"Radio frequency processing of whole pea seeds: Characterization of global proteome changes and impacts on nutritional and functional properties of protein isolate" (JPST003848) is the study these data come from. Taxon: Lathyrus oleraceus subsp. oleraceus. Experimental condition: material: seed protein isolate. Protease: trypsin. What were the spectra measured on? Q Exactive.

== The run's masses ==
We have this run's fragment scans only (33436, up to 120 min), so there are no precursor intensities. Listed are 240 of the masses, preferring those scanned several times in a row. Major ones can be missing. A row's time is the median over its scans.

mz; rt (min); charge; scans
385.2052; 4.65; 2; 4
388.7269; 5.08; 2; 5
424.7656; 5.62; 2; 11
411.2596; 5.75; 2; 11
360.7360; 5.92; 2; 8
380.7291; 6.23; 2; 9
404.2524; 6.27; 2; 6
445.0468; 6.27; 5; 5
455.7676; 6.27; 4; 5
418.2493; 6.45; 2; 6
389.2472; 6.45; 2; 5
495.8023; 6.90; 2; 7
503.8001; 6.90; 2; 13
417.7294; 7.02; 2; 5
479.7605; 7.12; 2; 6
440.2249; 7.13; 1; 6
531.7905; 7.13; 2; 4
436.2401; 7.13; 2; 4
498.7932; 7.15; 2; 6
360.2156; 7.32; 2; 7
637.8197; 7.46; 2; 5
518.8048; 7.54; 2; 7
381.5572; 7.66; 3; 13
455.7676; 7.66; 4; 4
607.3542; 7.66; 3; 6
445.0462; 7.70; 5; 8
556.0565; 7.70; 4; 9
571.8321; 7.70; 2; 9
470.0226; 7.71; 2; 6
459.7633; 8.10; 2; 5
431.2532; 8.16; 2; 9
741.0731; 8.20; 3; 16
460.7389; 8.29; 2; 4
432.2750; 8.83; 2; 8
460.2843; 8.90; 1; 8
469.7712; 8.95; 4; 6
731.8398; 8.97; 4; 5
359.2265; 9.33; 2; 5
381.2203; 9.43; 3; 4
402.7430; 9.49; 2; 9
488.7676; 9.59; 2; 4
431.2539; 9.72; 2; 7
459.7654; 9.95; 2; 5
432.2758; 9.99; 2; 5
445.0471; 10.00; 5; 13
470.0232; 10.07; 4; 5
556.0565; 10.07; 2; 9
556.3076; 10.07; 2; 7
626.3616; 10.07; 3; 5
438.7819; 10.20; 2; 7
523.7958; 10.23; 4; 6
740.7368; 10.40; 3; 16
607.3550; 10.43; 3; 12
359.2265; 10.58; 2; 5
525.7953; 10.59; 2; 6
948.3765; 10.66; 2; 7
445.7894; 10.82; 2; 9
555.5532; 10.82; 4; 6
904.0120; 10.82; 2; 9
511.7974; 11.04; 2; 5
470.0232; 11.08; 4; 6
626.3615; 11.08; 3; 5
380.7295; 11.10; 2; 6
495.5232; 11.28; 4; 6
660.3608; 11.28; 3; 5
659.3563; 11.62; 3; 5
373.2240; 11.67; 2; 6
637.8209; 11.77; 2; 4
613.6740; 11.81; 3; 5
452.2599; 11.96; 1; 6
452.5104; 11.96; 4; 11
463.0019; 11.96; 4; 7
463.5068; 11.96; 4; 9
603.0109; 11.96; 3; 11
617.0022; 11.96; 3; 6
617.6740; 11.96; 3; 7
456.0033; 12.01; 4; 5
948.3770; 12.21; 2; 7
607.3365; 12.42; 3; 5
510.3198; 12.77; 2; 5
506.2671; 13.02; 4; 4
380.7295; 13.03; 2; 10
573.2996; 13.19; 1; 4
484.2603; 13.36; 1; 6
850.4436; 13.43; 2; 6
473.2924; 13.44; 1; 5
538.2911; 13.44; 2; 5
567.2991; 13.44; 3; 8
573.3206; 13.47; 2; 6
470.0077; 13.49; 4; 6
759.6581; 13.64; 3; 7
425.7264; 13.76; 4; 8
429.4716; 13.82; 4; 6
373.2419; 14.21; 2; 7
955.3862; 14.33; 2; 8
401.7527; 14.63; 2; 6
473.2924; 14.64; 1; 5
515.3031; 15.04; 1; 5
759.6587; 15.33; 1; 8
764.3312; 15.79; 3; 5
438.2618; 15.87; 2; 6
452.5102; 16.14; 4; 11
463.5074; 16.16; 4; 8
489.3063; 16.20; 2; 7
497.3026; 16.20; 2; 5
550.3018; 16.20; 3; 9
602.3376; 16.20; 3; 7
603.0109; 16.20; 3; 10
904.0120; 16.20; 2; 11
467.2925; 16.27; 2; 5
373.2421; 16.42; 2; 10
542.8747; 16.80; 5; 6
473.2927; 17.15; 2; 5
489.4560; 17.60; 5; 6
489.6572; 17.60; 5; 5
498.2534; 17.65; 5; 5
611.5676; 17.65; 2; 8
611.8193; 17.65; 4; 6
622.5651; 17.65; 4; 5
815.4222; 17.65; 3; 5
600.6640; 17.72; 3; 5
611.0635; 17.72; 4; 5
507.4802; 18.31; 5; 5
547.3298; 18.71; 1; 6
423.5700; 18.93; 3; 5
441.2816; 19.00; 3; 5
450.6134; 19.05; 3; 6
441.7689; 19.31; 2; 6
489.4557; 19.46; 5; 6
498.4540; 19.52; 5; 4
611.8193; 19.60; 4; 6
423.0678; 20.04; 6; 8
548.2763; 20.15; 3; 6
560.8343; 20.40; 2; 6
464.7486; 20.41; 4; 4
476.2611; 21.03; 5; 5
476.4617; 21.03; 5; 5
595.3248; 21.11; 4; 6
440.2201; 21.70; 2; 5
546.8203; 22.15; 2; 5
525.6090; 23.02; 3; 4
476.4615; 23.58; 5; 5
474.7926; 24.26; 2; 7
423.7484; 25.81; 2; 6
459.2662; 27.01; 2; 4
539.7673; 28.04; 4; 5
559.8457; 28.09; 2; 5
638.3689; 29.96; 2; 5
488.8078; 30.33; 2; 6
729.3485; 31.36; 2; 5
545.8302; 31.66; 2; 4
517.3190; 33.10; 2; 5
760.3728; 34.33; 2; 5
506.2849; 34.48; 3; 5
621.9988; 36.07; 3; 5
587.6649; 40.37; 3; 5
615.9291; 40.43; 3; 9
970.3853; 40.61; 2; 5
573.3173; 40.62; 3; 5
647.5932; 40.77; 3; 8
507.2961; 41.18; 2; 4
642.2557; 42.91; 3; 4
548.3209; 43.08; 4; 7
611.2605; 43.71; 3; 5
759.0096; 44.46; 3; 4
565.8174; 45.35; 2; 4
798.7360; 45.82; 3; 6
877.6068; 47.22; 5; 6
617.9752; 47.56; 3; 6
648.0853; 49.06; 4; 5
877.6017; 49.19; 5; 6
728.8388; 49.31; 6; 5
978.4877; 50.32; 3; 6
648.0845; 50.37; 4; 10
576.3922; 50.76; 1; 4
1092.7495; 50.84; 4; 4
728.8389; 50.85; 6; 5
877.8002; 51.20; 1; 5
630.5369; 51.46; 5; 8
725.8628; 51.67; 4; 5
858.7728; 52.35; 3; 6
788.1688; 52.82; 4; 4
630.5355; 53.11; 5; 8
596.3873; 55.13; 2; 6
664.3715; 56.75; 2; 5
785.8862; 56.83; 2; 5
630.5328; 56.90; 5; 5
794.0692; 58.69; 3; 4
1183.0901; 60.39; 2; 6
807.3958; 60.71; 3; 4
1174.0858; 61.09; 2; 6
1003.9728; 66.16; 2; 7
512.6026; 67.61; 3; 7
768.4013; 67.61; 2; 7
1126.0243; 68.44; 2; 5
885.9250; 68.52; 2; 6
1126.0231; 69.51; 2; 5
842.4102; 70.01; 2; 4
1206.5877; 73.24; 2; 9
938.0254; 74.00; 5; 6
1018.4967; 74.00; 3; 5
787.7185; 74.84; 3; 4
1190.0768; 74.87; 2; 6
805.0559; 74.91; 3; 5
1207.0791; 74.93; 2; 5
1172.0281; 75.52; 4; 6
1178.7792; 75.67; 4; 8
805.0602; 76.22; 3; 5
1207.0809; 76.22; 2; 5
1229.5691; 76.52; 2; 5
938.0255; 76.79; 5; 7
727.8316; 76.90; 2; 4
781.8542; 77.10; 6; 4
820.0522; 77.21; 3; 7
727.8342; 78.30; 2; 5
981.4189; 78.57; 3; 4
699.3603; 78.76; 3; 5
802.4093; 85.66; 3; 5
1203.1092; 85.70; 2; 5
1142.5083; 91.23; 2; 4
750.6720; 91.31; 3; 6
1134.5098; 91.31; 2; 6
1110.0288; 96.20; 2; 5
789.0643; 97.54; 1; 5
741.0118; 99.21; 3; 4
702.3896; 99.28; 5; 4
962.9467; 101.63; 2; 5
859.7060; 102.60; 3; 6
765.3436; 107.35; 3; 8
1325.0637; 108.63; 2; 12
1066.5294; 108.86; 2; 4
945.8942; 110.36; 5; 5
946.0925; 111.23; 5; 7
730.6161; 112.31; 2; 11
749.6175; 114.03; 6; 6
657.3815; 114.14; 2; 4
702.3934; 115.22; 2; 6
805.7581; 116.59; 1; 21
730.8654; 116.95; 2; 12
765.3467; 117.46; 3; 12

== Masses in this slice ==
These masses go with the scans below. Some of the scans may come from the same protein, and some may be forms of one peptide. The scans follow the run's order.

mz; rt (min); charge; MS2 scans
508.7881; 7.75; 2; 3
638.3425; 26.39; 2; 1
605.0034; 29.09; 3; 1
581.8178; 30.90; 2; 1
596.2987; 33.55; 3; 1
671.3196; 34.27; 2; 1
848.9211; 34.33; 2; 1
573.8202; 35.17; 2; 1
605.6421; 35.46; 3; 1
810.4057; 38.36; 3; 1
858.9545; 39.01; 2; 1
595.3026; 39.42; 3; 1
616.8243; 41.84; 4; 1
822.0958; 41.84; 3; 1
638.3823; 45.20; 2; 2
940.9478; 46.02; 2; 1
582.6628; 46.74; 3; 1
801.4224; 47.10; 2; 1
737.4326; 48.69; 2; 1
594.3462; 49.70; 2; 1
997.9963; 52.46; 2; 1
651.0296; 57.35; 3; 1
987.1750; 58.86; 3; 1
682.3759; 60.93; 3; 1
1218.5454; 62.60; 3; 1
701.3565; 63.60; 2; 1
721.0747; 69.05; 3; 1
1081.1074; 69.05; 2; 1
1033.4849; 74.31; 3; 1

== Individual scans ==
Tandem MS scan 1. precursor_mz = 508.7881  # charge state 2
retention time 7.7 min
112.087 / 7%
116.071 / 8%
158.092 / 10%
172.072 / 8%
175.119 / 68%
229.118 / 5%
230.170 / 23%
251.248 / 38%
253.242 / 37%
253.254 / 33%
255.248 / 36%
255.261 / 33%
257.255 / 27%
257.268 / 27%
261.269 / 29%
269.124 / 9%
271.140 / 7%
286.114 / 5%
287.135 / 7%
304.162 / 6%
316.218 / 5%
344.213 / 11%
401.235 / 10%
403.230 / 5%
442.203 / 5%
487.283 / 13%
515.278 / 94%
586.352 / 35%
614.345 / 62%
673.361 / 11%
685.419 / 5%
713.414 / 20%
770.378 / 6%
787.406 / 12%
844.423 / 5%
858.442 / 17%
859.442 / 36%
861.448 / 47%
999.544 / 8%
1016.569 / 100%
Fragment matches:
112.087: imm(R-NH3)
158.092: y1-NH3
175.119: y1
230.170: whole tag
271.140: internal-GNV
287.135: y2-NH3
304.162: y2
316.218: a1
344.213: b1
401.235: b2
403.230: y3
487.283: a3
515.278: b3
586.352: a4
614.345: b4
673.361: y6
685.419: a5
713.414: b5
1016.569: parent
Peptide: (tmt)-NGNVVER
Reliability: 0.99

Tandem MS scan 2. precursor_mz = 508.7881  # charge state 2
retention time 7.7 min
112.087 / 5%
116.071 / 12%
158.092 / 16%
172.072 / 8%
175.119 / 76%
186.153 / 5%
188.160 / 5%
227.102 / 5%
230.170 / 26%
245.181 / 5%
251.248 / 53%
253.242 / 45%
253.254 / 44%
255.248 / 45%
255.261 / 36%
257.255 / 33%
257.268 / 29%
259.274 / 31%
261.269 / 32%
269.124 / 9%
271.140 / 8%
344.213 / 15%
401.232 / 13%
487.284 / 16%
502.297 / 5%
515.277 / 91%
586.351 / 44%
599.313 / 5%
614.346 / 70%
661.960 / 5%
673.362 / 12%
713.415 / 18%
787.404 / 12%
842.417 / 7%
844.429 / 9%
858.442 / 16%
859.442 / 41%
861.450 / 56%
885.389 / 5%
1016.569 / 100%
The same precursor as scan 1 and at about the same time. Recurring here: that scan's b1, b2, b3, b4, b5, y1 and y6.
Fragment matches:
112.087: imm(R-NH3)
158.092: y1-NH3
175.119: y1
230.170: whole tag
271.140: internal-GNV
344.213: b1
401.232: b2
487.284: a3
502.297: y4
515.277: b3
586.351: a4
599.313: y5-NH3
614.346: b4
673.362: y6
713.415: b5
1016.569: parent
Peptide: (tmt)-NGNVVER
Reliability: 0.99

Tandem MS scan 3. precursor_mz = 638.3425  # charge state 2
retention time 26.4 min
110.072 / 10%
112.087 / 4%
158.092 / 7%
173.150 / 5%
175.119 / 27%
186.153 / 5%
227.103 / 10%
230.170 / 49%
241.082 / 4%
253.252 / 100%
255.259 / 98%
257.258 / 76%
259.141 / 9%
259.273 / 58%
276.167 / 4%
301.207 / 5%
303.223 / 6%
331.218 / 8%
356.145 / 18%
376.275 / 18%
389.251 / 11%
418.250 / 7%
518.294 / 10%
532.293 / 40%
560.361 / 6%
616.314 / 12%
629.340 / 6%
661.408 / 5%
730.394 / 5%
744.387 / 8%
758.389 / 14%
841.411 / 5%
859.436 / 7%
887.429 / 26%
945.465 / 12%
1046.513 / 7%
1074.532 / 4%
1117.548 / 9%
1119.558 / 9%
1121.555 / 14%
Fragment matches:
112.087: imm(R-NH3)
158.092: y1-NH3
175.119: y1
230.170: whole tag
259.141: y2-NH3
276.167: y2
303.223: a1
331.218: b1
356.145: internal-PEE
389.251: y3
418.250: b2
518.294: y4
532.293: b3
629.340: b4
730.394: a5
744.387: y6
758.389: b5
841.411: y7-NH3
859.436: a6
887.429: b6
945.465: y8
Peptide: (tmt)-TSNPEEITR
Reliability: 0.99

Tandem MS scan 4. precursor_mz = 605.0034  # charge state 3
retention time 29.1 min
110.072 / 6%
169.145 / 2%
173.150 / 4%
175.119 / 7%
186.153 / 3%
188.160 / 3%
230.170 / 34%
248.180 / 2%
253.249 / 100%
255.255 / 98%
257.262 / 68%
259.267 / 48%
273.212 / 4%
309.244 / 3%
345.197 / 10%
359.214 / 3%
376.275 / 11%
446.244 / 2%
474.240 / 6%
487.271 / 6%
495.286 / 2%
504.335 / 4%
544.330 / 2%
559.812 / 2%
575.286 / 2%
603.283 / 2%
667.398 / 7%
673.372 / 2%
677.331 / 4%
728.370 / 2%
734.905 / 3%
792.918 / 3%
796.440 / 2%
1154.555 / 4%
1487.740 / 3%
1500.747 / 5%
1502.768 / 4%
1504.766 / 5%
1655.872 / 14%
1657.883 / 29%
Fragment matches:
230.170: whole tag
345.197: b1
376.275: y1
446.244: a2
474.240: b2
504.335: y2
575.286: a3
603.283: b3
667.398: y3
734.905: y8++
796.440: y4
Peptide: (tmt)-DEEGK(tmt)EYQK(tmt)
Reliability: 0.90

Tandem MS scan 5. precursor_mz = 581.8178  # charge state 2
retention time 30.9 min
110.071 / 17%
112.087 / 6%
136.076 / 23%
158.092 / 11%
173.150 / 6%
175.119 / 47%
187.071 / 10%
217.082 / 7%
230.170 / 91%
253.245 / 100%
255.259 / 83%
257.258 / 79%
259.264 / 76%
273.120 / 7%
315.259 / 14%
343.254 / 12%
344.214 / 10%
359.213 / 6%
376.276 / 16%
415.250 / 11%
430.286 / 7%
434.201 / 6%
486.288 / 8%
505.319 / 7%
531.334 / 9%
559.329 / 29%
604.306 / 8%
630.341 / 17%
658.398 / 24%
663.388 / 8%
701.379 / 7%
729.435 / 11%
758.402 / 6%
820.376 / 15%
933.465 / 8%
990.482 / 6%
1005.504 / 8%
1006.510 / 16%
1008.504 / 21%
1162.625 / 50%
Fragment matches:
112.087: imm(R-NH3)
158.092: y1-NH3
175.119: y1
230.170: whole tag
273.120: y2-NH3
315.259: a1
343.254: b1
430.286: b2
434.201: y4
531.334: a3
559.329: b3
604.306: y6
658.398: b4
729.435: b5
820.376: y8
1162.625: parent
Peptide: (tmt)-ISEVAGSDR
Reliability: 0.99

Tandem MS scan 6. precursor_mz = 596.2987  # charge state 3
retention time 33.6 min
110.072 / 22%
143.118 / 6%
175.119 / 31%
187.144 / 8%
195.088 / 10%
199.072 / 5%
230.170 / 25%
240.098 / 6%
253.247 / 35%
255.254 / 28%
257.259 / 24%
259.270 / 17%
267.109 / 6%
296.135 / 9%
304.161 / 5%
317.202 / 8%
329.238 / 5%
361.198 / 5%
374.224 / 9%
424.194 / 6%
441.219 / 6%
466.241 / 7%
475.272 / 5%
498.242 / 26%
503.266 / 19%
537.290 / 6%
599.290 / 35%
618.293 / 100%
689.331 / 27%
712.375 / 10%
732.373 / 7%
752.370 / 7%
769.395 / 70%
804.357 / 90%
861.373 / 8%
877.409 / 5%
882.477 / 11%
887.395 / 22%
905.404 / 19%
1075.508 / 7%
Fragment matches:
110.072: imm(H)
175.119: y1
195.088: internal-GH
230.170: whole tag
267.109: internal-HE
296.135: internal-TGH
304.161: y2
317.202: b1
374.224: b2
424.194: y3-NH3
441.219: y3
475.272: a3
498.242: y4
503.266: b3
599.290: y5
618.293: b4
689.331: b5
712.375: y6
752.370: y7-NH3
769.395: y7
804.357: b6
877.409: a7
882.477: y8
887.395: b7-H2O
905.404: b7
1075.508: b9
Peptide: (tmt)-SGEDADTLGLTGHER
Reliability: 0.99

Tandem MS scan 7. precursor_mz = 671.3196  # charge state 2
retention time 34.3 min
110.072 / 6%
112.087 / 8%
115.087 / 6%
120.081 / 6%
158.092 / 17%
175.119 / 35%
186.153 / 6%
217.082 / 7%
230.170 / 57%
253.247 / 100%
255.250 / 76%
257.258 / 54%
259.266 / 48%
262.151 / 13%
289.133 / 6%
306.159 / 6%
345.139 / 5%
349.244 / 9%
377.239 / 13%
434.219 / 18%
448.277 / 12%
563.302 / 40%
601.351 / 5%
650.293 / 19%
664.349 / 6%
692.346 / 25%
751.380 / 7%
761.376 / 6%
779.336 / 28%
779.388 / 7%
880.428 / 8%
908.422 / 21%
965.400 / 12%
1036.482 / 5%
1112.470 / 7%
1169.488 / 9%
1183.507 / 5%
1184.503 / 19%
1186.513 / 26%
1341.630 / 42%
Fragment matches:
112.087: imm(R-NH3)
120.081: imm(F)
158.092: y1-NH3
175.119: y1
230.170: whole tag
289.133: y2-NH3
306.159: y2
345.139: internal-SEQ
349.244: a1
377.239: b1
434.219: y3
448.277: b2
563.302: b3
650.293: y5
664.349: a4
692.346: b4
779.336: y6
880.428: a6
908.422: b6
965.400: y8
1036.482: b7
1341.630: parent
Peptide: (tmt)-FADESEQMR
Reliability: 0.99

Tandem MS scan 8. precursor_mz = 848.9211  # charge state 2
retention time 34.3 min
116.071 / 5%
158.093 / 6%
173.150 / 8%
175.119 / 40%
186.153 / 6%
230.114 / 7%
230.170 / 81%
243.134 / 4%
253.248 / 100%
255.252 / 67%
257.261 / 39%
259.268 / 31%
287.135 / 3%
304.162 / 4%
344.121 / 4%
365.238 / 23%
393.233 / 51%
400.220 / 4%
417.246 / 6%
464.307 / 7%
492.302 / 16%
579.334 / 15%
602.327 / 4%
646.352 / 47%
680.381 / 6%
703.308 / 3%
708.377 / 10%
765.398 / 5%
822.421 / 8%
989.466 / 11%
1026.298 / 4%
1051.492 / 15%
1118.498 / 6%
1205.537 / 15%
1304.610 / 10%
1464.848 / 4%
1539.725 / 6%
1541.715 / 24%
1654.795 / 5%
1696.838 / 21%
Fragment matches:
158.093: y1-NH3
175.119: y1
230.114: internal-TQ
230.170: whole tag
243.134: internal-LE
287.135: y2-NH3
304.162: y2
344.121: internal-GGND
365.238: a1
393.233: b1
400.220: y3-NH3
417.246: y3
464.307: a2
492.302: b2
579.334: b3
646.352: y5
680.381: a4
708.377: b4
765.398: b5
822.421: b6
989.466: y9
1051.492: b8
1118.498: y10
1205.537: y11
1304.610: y12
1696.838: parent
Peptide: (tmt)-YVSEGGNDTQLER
Reliability: 0.99

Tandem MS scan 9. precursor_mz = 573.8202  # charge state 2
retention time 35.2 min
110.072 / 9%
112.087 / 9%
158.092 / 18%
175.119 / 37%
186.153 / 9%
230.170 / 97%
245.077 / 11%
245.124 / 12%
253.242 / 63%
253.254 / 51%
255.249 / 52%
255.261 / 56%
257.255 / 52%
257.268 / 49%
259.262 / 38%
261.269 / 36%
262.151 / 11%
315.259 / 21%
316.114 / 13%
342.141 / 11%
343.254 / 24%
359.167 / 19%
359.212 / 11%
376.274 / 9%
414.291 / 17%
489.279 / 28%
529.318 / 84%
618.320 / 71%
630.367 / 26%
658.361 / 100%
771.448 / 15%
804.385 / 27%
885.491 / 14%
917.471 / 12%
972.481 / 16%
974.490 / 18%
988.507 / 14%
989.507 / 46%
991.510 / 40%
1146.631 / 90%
Fragment matches:
112.087: imm(R-NH3)
158.092: y1-NH3
175.119: y1
230.170: whole tag
245.124: y2-NH3
262.151: y2
315.259: a1
316.114: internal-ADE
343.254: b1
359.167: y3-NH3
414.291: b2
489.279: y4
529.318: b3
618.320: y5
630.367: a4
658.361: b4
771.448: b5
804.385: y7
885.491: b6
1146.631: parent
Peptide: (tmt)-LADEINSR
Reliability: 0.99

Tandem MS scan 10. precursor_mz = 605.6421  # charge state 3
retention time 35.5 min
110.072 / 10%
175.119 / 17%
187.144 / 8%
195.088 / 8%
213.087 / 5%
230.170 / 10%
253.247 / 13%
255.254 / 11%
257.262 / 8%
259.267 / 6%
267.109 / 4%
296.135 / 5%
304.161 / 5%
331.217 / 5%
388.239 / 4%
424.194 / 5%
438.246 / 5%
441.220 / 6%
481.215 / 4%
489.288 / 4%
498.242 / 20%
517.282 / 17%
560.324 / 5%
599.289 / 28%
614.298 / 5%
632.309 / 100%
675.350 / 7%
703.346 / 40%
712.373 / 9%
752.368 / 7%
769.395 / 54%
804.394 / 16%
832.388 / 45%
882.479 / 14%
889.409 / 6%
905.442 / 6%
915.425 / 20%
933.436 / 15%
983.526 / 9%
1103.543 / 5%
Fragment matches:
110.072: imm(H)
175.119: y1
195.088: internal-GH
230.170: whole tag
267.109: internal-HE
296.135: internal-TGH
304.161: y2
331.217: b1
388.239: b2
424.194: y3-NH3
441.220: y3
481.215: y4-NH3
489.288: a3
498.242: y4
517.282: b3
599.289: y5
614.298: b4-H2O
632.309: b4
675.350: a5
703.346: b5
712.373: y6
752.368: y7-NH3
769.395: y7
804.394: a6
832.388: b6
882.479: y8
905.442: a7
915.425: b7-H2O
933.436: b7
983.526: y9
1103.543: b9
Peptide: (tmt)-TGEDAETLGLTGHER
Reliability: 0.99

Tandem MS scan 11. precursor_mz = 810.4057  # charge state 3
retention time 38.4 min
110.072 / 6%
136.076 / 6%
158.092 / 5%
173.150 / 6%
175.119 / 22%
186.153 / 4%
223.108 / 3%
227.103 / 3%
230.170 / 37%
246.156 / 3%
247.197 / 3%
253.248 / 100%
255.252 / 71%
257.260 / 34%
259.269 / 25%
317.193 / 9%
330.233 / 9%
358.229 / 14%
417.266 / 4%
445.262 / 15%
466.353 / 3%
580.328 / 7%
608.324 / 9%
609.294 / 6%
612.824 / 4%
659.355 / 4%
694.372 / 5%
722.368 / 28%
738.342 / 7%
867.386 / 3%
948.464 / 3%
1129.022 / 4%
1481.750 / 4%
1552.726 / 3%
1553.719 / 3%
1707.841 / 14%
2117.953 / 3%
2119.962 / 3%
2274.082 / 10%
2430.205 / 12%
Fragment matches:
136.076: imm(Y)
158.092: y1-NH3
175.119: y1
230.170: whole tag
246.156: y2
317.193: y3
330.233: a1
358.229: b1
417.266: a2
445.262: b2
580.328: a3
608.324: b3
609.294: y5
612.824: y8++
694.372: a4
722.368: b4
738.342: y6
867.386: y7
948.464: b6
1481.750: y10
1707.841: y12
Peptide: (tmt)-QSYNPEQEK(tmt)EEYEAAR
Reliability: 0.99

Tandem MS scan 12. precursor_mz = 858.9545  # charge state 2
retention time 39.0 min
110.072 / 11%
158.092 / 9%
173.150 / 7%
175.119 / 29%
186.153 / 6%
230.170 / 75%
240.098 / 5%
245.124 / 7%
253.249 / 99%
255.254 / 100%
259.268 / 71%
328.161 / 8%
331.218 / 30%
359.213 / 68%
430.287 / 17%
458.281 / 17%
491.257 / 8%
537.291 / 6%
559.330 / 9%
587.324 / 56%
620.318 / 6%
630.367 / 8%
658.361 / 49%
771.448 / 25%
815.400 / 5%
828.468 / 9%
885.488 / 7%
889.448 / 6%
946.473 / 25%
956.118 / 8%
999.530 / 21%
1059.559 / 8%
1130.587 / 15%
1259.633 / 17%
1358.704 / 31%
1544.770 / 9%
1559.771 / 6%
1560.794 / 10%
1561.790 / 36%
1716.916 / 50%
Fragment matches:
158.092: y1-NH3
175.119: y1
230.170: whole tag
245.124: y2-NH3
328.161: internal-GGNV
331.218: a1
359.213: b1
430.287: a2
458.281: b2
491.257: y5
559.330: a3
587.324: b3
630.367: a4
658.361: b4
771.448: b5
815.400: y8-NH3
828.468: b6
885.488: b7
889.448: y9
946.473: y10
999.530: b8
1059.559: y11
1130.587: y12
1259.633: y13
1358.704: y14
1716.916: parent
Peptide: (tmt)-EVEAIGGNVQASASR
Reliability: 0.90

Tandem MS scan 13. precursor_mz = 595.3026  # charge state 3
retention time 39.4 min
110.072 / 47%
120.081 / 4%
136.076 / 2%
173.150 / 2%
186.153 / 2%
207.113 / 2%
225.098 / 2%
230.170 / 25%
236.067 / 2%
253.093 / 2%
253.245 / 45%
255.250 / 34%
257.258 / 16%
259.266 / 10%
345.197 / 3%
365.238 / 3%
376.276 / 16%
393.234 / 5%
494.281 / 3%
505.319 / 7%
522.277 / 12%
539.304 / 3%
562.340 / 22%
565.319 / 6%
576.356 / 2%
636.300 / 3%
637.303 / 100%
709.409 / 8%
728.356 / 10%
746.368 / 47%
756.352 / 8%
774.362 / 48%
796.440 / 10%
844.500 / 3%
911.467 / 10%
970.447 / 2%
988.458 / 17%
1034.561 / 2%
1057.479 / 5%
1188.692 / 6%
Fragment matches:
110.072: imm(H)
120.081: imm(F)
136.076: imm(Y)
225.098: internal-DH-CO
230.170: whole tag
253.093: internal-DH
365.238: a1
376.276: y1
393.234: b1
494.281: a2
505.319: y2
522.277: b2
562.340: y3
637.303: b3
709.409: y4
746.368: a4
756.352: b4-H2O
774.362: b4
796.440: y5
911.467: y6
970.447: b6-H2O
988.458: b6
1057.479: b7-H2O
Peptide: (tmt)-YEDHVDSFGEK(tmt)
Reliability: 0.99

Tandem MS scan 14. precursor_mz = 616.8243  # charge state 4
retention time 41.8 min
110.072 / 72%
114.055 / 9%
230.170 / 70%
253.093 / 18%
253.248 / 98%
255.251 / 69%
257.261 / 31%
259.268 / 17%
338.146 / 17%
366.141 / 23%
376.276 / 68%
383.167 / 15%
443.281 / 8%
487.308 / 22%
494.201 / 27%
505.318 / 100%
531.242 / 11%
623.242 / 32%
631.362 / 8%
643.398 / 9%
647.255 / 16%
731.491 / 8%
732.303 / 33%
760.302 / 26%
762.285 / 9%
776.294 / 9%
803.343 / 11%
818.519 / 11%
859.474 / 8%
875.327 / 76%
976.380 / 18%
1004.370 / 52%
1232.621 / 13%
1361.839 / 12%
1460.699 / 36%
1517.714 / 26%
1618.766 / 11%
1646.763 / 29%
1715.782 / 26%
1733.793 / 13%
Fragment matches:
110.072: imm(H)
114.055: b1
230.170: whole tag
253.093: internal-DH
338.146: a3
366.141: b3
376.276: y1
487.308: y2-H2O
494.201: b4
505.318: y2
623.242: b5
631.362: internal-K(tmt)GES
643.398: internal-EVK(tmt)G
731.491: y4
732.303: a6
760.302: b6
818.519: y5
875.327: b7
976.380: a8
1004.370: b8
1361.839: y8
1460.699: b10
1517.714: b11
1618.766: a12
1646.763: b12
1715.782: b13-H2O
1733.793: b13
Peptide: (ac)-ADHQEHDEVK(tmt)GESLLEK(tmt)
Reliability: 0.99

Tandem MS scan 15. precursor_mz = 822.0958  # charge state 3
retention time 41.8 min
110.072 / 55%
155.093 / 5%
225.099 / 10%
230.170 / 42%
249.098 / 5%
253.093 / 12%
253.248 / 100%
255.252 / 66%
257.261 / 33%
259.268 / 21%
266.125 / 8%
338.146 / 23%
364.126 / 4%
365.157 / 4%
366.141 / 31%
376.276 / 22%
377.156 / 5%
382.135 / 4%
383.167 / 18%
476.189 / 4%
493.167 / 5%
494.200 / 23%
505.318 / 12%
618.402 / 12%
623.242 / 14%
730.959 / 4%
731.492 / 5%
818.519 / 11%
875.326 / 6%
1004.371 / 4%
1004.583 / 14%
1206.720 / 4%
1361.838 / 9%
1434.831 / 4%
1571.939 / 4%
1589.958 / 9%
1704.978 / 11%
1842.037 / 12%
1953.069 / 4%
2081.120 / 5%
Same neutral mass as scan 14, at another charge and at about the same time. Recurring here: scan 14's b5, b7, b8, y1, y2, y4, y5 and y8.
Fragment matches:
110.072: imm(H)
225.099: internal-DH-CO
230.170: whole tag
253.093: internal-DH
266.125: internal-HQ
338.146: a3
364.126: internal-EHD-H2O
366.141: b3
376.276: y1
382.135: internal-EHD
476.189: b4-H2O
494.200: b4
505.318: y2
618.402: y3
623.242: b5
730.959: y9++
731.492: y4
818.519: y5
875.326: b7
1004.371: b8
1004.583: y7
1361.838: y8
1571.939: y10-H2O
1589.958: y10
1704.978: y11
1842.037: y12
1953.069: y13-H2O
2081.120: y14-H2O
Peptide: (ac)-ADHQEHDEVK(tmt)GESLLEK(tmt)
Reliability: 0.99

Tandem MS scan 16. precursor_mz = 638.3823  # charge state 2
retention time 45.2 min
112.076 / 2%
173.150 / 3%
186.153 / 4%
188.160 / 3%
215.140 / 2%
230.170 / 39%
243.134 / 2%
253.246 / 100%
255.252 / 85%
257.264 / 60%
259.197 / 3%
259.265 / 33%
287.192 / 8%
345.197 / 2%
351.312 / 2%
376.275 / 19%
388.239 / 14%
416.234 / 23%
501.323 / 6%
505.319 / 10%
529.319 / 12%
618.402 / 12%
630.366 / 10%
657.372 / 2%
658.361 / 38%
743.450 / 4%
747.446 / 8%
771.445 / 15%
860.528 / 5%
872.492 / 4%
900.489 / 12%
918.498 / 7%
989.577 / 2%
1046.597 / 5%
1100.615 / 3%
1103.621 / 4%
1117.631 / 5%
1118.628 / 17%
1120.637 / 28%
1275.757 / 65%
Fragment matches:
230.170: whole tag
259.197: a1
287.192: b1
376.275: y1
388.239: a2
416.234: b2
501.323: a3
505.319: y2
529.319: b3
618.402: y3
630.366: a4
658.361: b4
743.450: a5
747.446: y4
771.445: b5
860.528: y5
872.492: a6
900.489: b6
989.577: y6
1275.757: parent
Peptide: (tmt)-GELELEK(tmt)
Reliability: 0.99

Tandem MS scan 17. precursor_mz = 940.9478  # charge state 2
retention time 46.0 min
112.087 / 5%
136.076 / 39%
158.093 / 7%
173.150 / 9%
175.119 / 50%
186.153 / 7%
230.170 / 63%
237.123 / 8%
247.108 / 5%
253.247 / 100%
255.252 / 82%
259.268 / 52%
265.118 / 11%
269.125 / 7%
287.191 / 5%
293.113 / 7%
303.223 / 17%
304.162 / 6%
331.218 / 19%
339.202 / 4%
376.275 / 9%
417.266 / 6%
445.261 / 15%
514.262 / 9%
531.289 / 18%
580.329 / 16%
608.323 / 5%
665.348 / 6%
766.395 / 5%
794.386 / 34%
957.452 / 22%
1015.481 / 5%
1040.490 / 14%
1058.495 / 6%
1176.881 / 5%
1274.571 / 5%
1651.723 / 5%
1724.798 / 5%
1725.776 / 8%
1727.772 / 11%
Fragment matches:
112.087: imm(R-NH3)
136.076: imm(Y)
158.093: y1-NH3
175.119: y1
230.170: whole tag
237.123: internal-YT-CO
247.108: internal-YT-H2O
265.118: internal-YT
293.113: internal-EY
303.223: a1
304.162: y2
331.218: b1
417.266: a2
445.261: b2
514.262: y4-NH3
531.289: y4
580.329: a3
608.323: b3
665.348: b4
766.395: a5
794.386: b5
957.452: b6
1040.490: b7-H2O
1058.495: b7
Peptide: (tmt)-TNYGEYTYENLER
Reliability: 0.99

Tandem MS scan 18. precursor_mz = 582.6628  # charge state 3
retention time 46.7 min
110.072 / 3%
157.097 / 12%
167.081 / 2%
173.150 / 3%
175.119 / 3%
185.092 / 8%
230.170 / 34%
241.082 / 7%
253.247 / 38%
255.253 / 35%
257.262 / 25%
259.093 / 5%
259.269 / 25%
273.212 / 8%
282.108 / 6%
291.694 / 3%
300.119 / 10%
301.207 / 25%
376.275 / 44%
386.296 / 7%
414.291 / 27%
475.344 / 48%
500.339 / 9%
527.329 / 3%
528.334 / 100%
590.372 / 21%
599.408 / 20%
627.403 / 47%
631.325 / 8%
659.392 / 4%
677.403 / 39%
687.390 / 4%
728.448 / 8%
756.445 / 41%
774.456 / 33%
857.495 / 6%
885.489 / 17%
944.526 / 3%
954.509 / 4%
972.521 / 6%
Fragment matches:
157.097: internal-SP-CO
167.081: internal-SP-H2O
185.092: internal-SP
230.170: whole tag
241.082: internal-EE-H2O
259.093: internal-EE
273.212: a1
282.108: internal-PSD-H2O
300.119: internal-PSD
301.207: b1
376.275: y1
386.296: a2
414.291: b2
475.344: y2
500.339: a3
528.334: b3
590.372: y3
599.408: a4
627.403: b4
659.392: y4-H2O
677.403: y4
728.448: a5
756.445: b5
774.456: y5
857.495: a6
885.489: b6
944.526: a7
954.509: b7-H2O
972.521: b7
Peptide: (tmt)-ALNVEESPSDVK(tmt)
Reliability: 0.99

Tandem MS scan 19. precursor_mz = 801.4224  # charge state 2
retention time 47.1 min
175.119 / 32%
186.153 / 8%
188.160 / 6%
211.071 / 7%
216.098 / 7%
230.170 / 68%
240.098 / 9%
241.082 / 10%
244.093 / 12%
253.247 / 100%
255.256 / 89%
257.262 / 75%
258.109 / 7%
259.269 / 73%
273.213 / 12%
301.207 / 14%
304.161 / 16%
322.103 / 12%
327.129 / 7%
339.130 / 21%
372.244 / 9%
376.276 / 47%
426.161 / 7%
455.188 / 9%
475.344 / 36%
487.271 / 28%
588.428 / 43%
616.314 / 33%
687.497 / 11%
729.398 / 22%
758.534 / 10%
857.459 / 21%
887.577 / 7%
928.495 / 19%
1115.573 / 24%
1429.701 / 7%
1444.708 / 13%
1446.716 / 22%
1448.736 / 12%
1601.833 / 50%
Fragment matches:
175.119: y1
230.170: whole tag
273.213: a1
301.207: b1
304.161: y2
372.244: b2
487.271: b3
616.314: b4
729.398: b5
857.459: b6
928.495: b7
1115.573: y9
1601.833: parent
Peptide: (tmt)-AADELQALQEER
Reliability: 0.99

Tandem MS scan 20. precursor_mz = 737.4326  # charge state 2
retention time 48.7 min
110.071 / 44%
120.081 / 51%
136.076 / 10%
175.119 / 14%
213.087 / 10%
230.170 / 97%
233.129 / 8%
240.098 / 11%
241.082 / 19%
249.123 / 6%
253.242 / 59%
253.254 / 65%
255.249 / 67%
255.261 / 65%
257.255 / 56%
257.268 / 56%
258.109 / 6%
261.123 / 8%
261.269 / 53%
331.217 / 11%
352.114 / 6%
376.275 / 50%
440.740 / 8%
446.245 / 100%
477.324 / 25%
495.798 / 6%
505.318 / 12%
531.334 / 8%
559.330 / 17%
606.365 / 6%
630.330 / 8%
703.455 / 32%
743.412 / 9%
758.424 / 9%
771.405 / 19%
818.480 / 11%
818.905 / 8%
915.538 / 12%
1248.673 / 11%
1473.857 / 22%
Fragment matches:
230.170: whole tag
331.217: b1
376.275: y1
446.245: b2
505.318: y2
531.334: a3
559.330: b3
703.455: y4
743.412: a5
771.405: b5
818.480: y5
915.538: y6
1473.857: parent
Peptide: (tmt)-TDLPN(deam)VVEK(tmt)
Reliability: 0.99

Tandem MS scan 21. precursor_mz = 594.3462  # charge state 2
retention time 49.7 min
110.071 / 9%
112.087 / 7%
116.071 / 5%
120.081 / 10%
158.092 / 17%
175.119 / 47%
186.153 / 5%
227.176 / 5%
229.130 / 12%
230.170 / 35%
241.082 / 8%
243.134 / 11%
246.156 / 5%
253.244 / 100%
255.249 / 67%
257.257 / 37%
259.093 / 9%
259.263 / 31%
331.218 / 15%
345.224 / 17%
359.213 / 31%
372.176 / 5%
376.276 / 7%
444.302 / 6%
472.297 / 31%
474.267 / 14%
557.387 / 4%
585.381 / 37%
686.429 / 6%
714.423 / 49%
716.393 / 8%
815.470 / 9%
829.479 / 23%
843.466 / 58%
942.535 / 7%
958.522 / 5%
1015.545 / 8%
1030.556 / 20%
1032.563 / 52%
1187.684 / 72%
Fragment matches:
112.087: imm(R-NH3)
158.092: y1-NH3
175.119: y1
227.176: internal-LL
229.130: y2-NH3
230.170: whole tag
241.082: internal-EE-H2O
243.134: internal-LE
246.156: y2
259.093: internal-EE
331.218: a1
345.224: y3
359.213: b1
372.176: internal-LEE
444.302: a2
472.297: b2
474.267: y4
557.387: a3
585.381: b3
686.429: a4
714.423: b4
716.393: y6
815.470: a5
829.479: y7
843.466: b5
942.535: b6
1187.684: parent
Peptide: (tmt)-ELLEEVAR
Reliability: 0.99

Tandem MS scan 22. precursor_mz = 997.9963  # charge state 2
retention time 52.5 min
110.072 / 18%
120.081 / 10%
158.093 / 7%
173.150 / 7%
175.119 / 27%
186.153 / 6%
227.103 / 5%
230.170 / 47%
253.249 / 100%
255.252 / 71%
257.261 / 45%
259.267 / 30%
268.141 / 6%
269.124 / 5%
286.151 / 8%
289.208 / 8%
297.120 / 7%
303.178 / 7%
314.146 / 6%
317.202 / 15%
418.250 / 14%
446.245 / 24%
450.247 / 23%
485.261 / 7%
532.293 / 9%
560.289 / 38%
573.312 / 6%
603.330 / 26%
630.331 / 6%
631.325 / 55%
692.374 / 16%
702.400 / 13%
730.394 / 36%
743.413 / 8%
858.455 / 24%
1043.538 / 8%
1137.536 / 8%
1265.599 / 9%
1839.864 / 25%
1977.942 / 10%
Fragment matches:
120.081: imm(F)
158.093: y1-NH3
175.119: y1
230.170: whole tag
286.151: y2-NH3
289.208: a1
303.178: y2
314.146: internal-QAN
317.202: b1
418.250: a2
446.245: b2
450.247: y3
532.293: a3
560.289: b3
603.330: a4
631.325: b4
692.374: y5
702.400: a5
730.394: b5
858.455: b6
1043.538: b8
1137.536: y9
1265.599: y10
Peptide: (tmt)-SENAVQANMELEFQR
Reliability: 0.99

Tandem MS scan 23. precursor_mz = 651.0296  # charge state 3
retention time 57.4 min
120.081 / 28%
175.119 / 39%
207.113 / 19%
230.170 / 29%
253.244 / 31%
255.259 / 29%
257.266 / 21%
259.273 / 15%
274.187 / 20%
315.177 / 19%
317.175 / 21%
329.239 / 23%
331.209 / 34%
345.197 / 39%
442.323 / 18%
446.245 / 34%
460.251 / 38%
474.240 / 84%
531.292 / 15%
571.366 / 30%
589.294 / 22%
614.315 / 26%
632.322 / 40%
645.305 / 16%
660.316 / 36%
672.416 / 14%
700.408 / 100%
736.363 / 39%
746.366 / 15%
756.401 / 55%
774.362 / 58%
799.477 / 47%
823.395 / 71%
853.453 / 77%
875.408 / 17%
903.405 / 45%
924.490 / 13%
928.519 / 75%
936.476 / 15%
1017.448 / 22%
Fragment matches:
175.119: y1
230.170: whole tag
274.187: y2
329.239: b1
442.323: b2
460.251: y4
531.292: y5
571.366: b3
672.416: a4
700.408: b4
756.401: y7
799.477: b5
853.453: y8
924.490: y9
928.519: b6
Peptide: (tmt)-VIEEVEVAPPQAGEVR
Reliability: 0.99

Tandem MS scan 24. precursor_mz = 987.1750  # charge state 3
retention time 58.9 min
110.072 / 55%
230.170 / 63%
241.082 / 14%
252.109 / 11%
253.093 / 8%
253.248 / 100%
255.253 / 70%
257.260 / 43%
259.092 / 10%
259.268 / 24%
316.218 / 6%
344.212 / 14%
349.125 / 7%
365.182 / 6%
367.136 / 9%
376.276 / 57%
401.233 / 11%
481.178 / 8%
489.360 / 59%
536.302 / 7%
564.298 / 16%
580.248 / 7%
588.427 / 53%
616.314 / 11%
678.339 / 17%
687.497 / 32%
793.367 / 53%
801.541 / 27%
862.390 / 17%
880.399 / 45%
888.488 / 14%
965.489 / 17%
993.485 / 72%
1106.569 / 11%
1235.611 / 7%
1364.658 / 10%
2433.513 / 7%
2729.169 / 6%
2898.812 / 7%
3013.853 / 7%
Fragment matches:
110.072: imm(H)
230.170: whole tag
241.082: internal-EE-H2O
252.109: internal-HN
253.093: internal-DH
259.092: internal-EE
316.218: a1
344.212: b1
367.136: internal-NDH
376.276: y1
401.233: b2
481.178: internal-NDHN
489.360: y2
536.302: a3
564.298: b3
588.427: y3
678.339: b4
687.497: y4
793.367: b5
801.541: y5
862.390: b6-H2O
880.399: b6
965.489: a7
993.485: b7
1106.569: b8
1235.611: b9
1364.658: b10
Peptide: (tmt)-NGYNDSLIEEEEGINDHNVVLK(tmt)
Reliability: 0.99

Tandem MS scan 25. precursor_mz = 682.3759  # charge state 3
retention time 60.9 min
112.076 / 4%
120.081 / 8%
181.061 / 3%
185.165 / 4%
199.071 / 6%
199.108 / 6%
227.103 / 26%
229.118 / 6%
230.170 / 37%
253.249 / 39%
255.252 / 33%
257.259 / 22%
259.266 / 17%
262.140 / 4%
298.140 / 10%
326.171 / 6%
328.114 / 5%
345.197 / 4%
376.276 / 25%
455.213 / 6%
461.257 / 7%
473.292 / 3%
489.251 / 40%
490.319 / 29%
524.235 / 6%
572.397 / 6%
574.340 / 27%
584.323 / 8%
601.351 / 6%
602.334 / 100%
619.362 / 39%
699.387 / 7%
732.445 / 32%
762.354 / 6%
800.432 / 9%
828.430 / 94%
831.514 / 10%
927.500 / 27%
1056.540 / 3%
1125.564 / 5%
Fragment matches:
199.108: internal-PE-CO
227.103: internal-PE
229.118: internal-EV
230.170: whole tag
326.171: internal-PEV
345.197: b1
376.276: y1
455.213: internal-PEVE
461.257: a3
473.292: y2-NH3
489.251: b3
490.319: y2
574.340: a4
584.323: b4-H2O
601.351: y3-H2O
602.334: b4
619.362: y3
699.387: b5
732.445: y4
800.432: a6
828.430: b6
831.514: y5
927.500: b7
1056.540: b8
1125.564: b9-H2O
Peptide: (tmt)-DGSIPEVESAVIENK(tmt)
Reliability: 0.99

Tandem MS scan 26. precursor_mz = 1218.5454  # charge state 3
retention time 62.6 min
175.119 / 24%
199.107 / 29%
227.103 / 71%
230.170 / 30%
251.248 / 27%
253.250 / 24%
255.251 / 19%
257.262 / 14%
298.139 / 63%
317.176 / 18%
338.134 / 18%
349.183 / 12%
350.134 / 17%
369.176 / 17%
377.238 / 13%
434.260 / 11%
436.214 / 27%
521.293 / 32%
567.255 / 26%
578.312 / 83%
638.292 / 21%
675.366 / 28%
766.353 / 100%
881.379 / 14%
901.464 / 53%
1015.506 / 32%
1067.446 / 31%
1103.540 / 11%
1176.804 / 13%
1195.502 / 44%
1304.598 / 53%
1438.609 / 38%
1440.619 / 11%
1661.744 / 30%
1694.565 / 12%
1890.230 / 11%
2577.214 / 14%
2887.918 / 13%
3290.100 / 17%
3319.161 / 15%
Fragment matches:
175.119: y1
199.107: internal-PE-CO
227.103: internal-PE
230.170: whole tag
298.139: internal-PEA
349.183: y3
369.176: internal-PEAA
377.238: b1
434.260: b2
436.214: y4
521.293: b3
567.255: y5
578.312: b4
638.292: y6
675.366: b5
766.353: y8
881.379: y9
901.464: b7
1015.506: b8
1067.446: y11
1195.502: y13
1304.598: b11
1438.609: y15
1661.744: b14
Peptide: (tmt)-FGSGPPENSSDVEEPEAASVGWGAGEDGAAMSSSR
Reliability: 0.99

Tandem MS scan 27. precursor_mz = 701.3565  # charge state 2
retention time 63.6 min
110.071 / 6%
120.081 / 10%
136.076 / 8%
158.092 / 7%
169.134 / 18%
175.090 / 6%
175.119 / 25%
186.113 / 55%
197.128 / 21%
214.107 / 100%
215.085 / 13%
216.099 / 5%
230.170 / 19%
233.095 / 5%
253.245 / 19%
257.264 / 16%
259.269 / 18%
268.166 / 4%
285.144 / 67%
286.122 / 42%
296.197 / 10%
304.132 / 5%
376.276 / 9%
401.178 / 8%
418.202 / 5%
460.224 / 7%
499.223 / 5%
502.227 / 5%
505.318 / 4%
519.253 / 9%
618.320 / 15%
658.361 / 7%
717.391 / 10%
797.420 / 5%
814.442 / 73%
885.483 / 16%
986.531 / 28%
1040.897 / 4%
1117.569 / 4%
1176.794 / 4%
Fragment matches: no ion series assigned
Peptide: unidentified

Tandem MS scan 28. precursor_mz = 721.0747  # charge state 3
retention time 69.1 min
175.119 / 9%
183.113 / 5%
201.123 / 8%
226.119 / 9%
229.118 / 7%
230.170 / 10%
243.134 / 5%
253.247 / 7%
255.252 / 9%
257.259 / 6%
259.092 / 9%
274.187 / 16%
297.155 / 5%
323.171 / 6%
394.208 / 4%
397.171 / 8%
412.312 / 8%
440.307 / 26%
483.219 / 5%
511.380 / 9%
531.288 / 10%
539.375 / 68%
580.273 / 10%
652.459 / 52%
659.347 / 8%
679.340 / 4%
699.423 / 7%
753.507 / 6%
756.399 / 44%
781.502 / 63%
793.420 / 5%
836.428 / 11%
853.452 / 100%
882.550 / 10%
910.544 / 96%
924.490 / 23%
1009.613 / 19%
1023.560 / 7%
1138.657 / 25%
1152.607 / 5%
Compared with scan 23, the neutral mass is about 210.14 Da heavier. Recurring here: that scan's y1, y2, y5, y7, y8 and y9. Moved by the same mass: scan 23's b1 to 539.375 (b3 here), b2 to 652.459 (b4 here), b3 to 781.502 (b5 here), b4 to 910.544 (b6 here), b5 to 1009.613 (b7 here).
Fragment matches:
175.119: y1
201.123: internal-EV-CO
226.119: internal-PQ
229.118: internal-EV
230.170: whole tag
243.134: internal-IE
259.092: internal-EE
274.187: y2
297.155: internal-PQA
323.171: internal-PPQ
394.208: internal-APPQ
412.312: a2
440.307: b2
483.219: internal-PQAGE
511.380: a3
531.288: y5
539.375: b3
580.273: internal-PPQAGE
652.459: b4
659.347: y6
753.507: a5
756.399: y7
781.502: b5
836.428: y8-NH3
853.452: y8
882.550: a6
910.544: b6
924.490: y9
1009.613: b7
1023.560: y10
1138.657: b8
1152.607: y11
Peptide: (tmt)-PLVIEEVEVAPPQAGEVR
Reliability: 0.99

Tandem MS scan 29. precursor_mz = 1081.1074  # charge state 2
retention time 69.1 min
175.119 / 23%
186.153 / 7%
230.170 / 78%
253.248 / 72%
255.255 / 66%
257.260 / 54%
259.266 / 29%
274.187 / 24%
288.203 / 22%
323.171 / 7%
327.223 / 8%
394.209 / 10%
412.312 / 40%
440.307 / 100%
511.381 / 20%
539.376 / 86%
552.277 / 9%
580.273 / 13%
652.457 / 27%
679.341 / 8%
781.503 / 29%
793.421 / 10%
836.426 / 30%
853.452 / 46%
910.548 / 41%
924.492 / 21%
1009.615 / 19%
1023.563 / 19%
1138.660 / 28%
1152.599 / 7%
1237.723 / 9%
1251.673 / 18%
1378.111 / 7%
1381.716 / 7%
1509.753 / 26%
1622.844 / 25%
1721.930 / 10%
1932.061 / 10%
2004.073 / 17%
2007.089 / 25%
The same neutral mass as scan 28, in a different charge state and at about the same time. Shared peaks include that scan's b7, b8, y1, y2, y8, y9, y10 and y11.
Fragment matches:
175.119: y1
230.170: whole tag
274.187: y2
323.171: internal-PPQ
327.223: b1
394.209: internal-APPQ
412.312: a2
440.307: b2
511.381: a3
539.376: b3
580.273: internal-PPQAGE
652.457: b4
781.503: b5
836.426: y8-NH3
853.452: y8
910.548: b6
924.492: y9
1009.615: b7
1023.563: y10
1138.660: b8
1152.599: y11
1237.723: b9
1251.673: y12
1509.753: y14
1622.844: y15
Peptide: (tmt)-PLVIEEVEVAPPQAGEVR
Reliability: 0.99

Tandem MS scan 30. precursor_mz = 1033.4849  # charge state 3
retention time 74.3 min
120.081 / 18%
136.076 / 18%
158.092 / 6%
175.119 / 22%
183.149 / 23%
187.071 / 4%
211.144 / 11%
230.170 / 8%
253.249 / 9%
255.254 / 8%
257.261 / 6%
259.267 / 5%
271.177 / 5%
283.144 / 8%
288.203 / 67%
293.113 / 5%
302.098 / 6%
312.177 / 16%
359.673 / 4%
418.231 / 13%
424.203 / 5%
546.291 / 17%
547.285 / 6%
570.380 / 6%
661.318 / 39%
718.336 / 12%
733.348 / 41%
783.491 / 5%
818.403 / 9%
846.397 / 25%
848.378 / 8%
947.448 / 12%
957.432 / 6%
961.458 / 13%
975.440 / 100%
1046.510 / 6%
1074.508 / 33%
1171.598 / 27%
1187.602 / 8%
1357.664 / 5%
Fragment matches:
120.081: imm(F)
136.076: imm(Y)
158.092: y1-NH3
175.119: y1
183.149: internal-PI-CO
187.071: internal-GE
211.144: internal-PI
230.170: whole tag
271.177: y2-NH3
288.203: y2
293.113: internal-YE
302.098: internal-EDG
418.231: b2
546.291: b3
547.285: y5
661.318: b4
718.336: b5
733.348: y7
818.403: a6
846.397: b6
848.378: y8
947.448: a7
957.432: b7-H2O
961.458: y9
975.440: b7
1046.510: a8
1074.508: b8
1171.598: y11
1187.602: b9
1357.664: y13
Peptide: (tmt)-GMQDGQEVLFYEDGEPIIDGESGDLR
Reliability: 0.99

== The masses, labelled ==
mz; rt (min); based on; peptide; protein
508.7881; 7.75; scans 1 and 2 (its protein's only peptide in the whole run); (tmt)-NGNVVER; Glutathione peroxidase (A0A9D4ZU59) (rests on one peptide)
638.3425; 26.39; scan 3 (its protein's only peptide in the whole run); (tmt)-TSNPEEITR; Bifunctional protein FolD 4 (A0A9D4XWE4) (rests on one peptide)
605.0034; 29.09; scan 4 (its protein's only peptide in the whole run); (tmt)-DEEGK(tmt)EYQK(tmt); 4-hydroxyphenylpyruvate dioxygenase (A0A9D5B8M1) (rests on one peptide)
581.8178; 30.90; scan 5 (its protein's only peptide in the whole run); (tmt)-ISEVAGSDR; Adenylosuccinate synthetase 1 (A0A9D4ZXC8) (rests on one peptide)
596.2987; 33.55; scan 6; (tmt)-SGEDADTLGLTGHER; a variant or close relative of Aconitate hydratase (A0A9D4YK54)
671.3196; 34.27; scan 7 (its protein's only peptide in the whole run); (tmt)-FADESEQMR; Polyadenylate-binding protein rbp45 (A0A9D4X9B6) (rests on one peptide)
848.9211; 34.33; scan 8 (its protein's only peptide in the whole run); (tmt)-YVSEGGNDTQLER; Tubulin beta chain (A0A9D4WJQ0) (rests on one peptide)
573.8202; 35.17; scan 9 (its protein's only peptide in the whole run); (tmt)-LADEINSR; Fasciclin-like arabinogalactan protein 10 (A0A9D4XWT6) (rests on one peptide)
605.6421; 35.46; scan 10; (tmt)-TGEDAETLGLTGHER; Aconitate hydratase (A0A9D4YK54)
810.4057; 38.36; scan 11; (tmt)-QSYNPEQEK(tmt)EEYEAAR; Alpha-glucan water dikinase 1 (A0A9D4XFA3)
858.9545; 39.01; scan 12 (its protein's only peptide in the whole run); (tmt)-EVEAIGGNVQASASR; Complex III subunit II (A0A9D4VI25) (rests on one peptide)
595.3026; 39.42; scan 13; (tmt)-YEDHVDSFGEK(tmt); Reticulon-like protein (A0A9D4VHQ6)
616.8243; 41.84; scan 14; (ac)-ADHQEHDEVK(tmt)GESLLEK(tmt); Reticulon-like protein (A0A9D4VHQ6)
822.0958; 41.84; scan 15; (ac)-ADHQEHDEVK(tmt)GESLLEK(tmt); Reticulon-like protein (A0A9D4VHQ6)
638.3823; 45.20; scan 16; (tmt)-GELELEK(tmt); Alcohol dehydrogenase 1 (A0A9D5AHH6)
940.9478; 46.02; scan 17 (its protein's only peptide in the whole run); (tmt)-TNYGEYTYENLER; NAD-dependent epimerase/dehydratase domain-containing protein (A0A9D4WA96) (rests on one peptide)
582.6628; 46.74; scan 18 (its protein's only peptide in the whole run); (tmt)-ALNVEESPSDVK(tmt); prx (rests on one peptide)
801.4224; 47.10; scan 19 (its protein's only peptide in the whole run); (tmt)-AADELQALQEER; Zinc finger ZPR1-type domain-containing protein (A0A9D4W1S6) (rests on one peptide)
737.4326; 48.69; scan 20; (tmt)-TDLPN(deam)VVEK(tmt); Alcohol dehydrogenase 1 (A0A9D5AHH6)
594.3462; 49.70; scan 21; (tmt)-ELLEEVAR; Alpha-glucan water dikinase 1 (A0A9D4XFA3)
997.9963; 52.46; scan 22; (tmt)-SENAVQANMELEFQR; Aconitate hydratase (A0A9D4YK54)
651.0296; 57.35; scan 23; (tmt)-VIEEVEVAPPQAGEVR; Alcohol dehydrogenase 1 (A0A9D5AHH6)
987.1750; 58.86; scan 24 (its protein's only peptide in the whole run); (tmt)-NGYNDSLIEEEEGINDHNVVLK(tmt); H(+)-exporting diphosphatase (A0A9D4X9E0) (rests on one peptide)
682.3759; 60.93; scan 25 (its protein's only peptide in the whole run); (tmt)-DGSIPEVESAVIENK(tmt); Chalcone-flavonone isomerase family protein (A0A9D5ABK6) (rests on one peptide)
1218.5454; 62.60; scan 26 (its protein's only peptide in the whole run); (tmt)-FGSGPPENSSDVEEPEAASVGWGAGEDGAAMSSSR; CAF17 C-terminal domain-containing protein (A0A9D4WSW5) (rests on one peptide)
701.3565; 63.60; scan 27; unlabelled; -
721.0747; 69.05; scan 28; (tmt)-PLVIEEVEVAPPQAGEVR; Alcohol dehydrogenase 1 (A0A9D5AHH6)
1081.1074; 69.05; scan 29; (tmt)-PLVIEEVEVAPPQAGEVR; Alcohol dehydrogenase 1 (A0A9D5AHH6)
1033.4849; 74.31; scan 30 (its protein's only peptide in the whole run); (tmt)-GMQDGQEVLFYEDGEPIIDGESGDLR; DnaJ protein ERDJ3B (A0A9D5AZZ0) (rests on one peptide)

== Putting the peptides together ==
- Scans 6, 10 and 22: 3 peptides of Aconitate hydratase (KIW84_024425, A0A9D4YK54) or of its close relatives.
- Scans 11 and 21: 2 peptides of Alpha-glucan water dikinase 1 (KIW84_043385, A0A9D4XFA3). These scans cover residues 235-250 and 252-259 of its 1480 residues.
- Scans 13, 14 and 15: 2 peptides of Reticulon-like protein (KIW84_070796, A0A9D4VHQ6). These scans cover residues 2-18 and 217-227 of its 258 residues.
- Scans 16, 20, 23, 28 and 29: 4 peptides of Alcohol dehydrogenase 1 (KIW84_052486, A0A9D5AHH6). These scans cover residues 23-40, 331-339 and 343-349 of its 381 residues.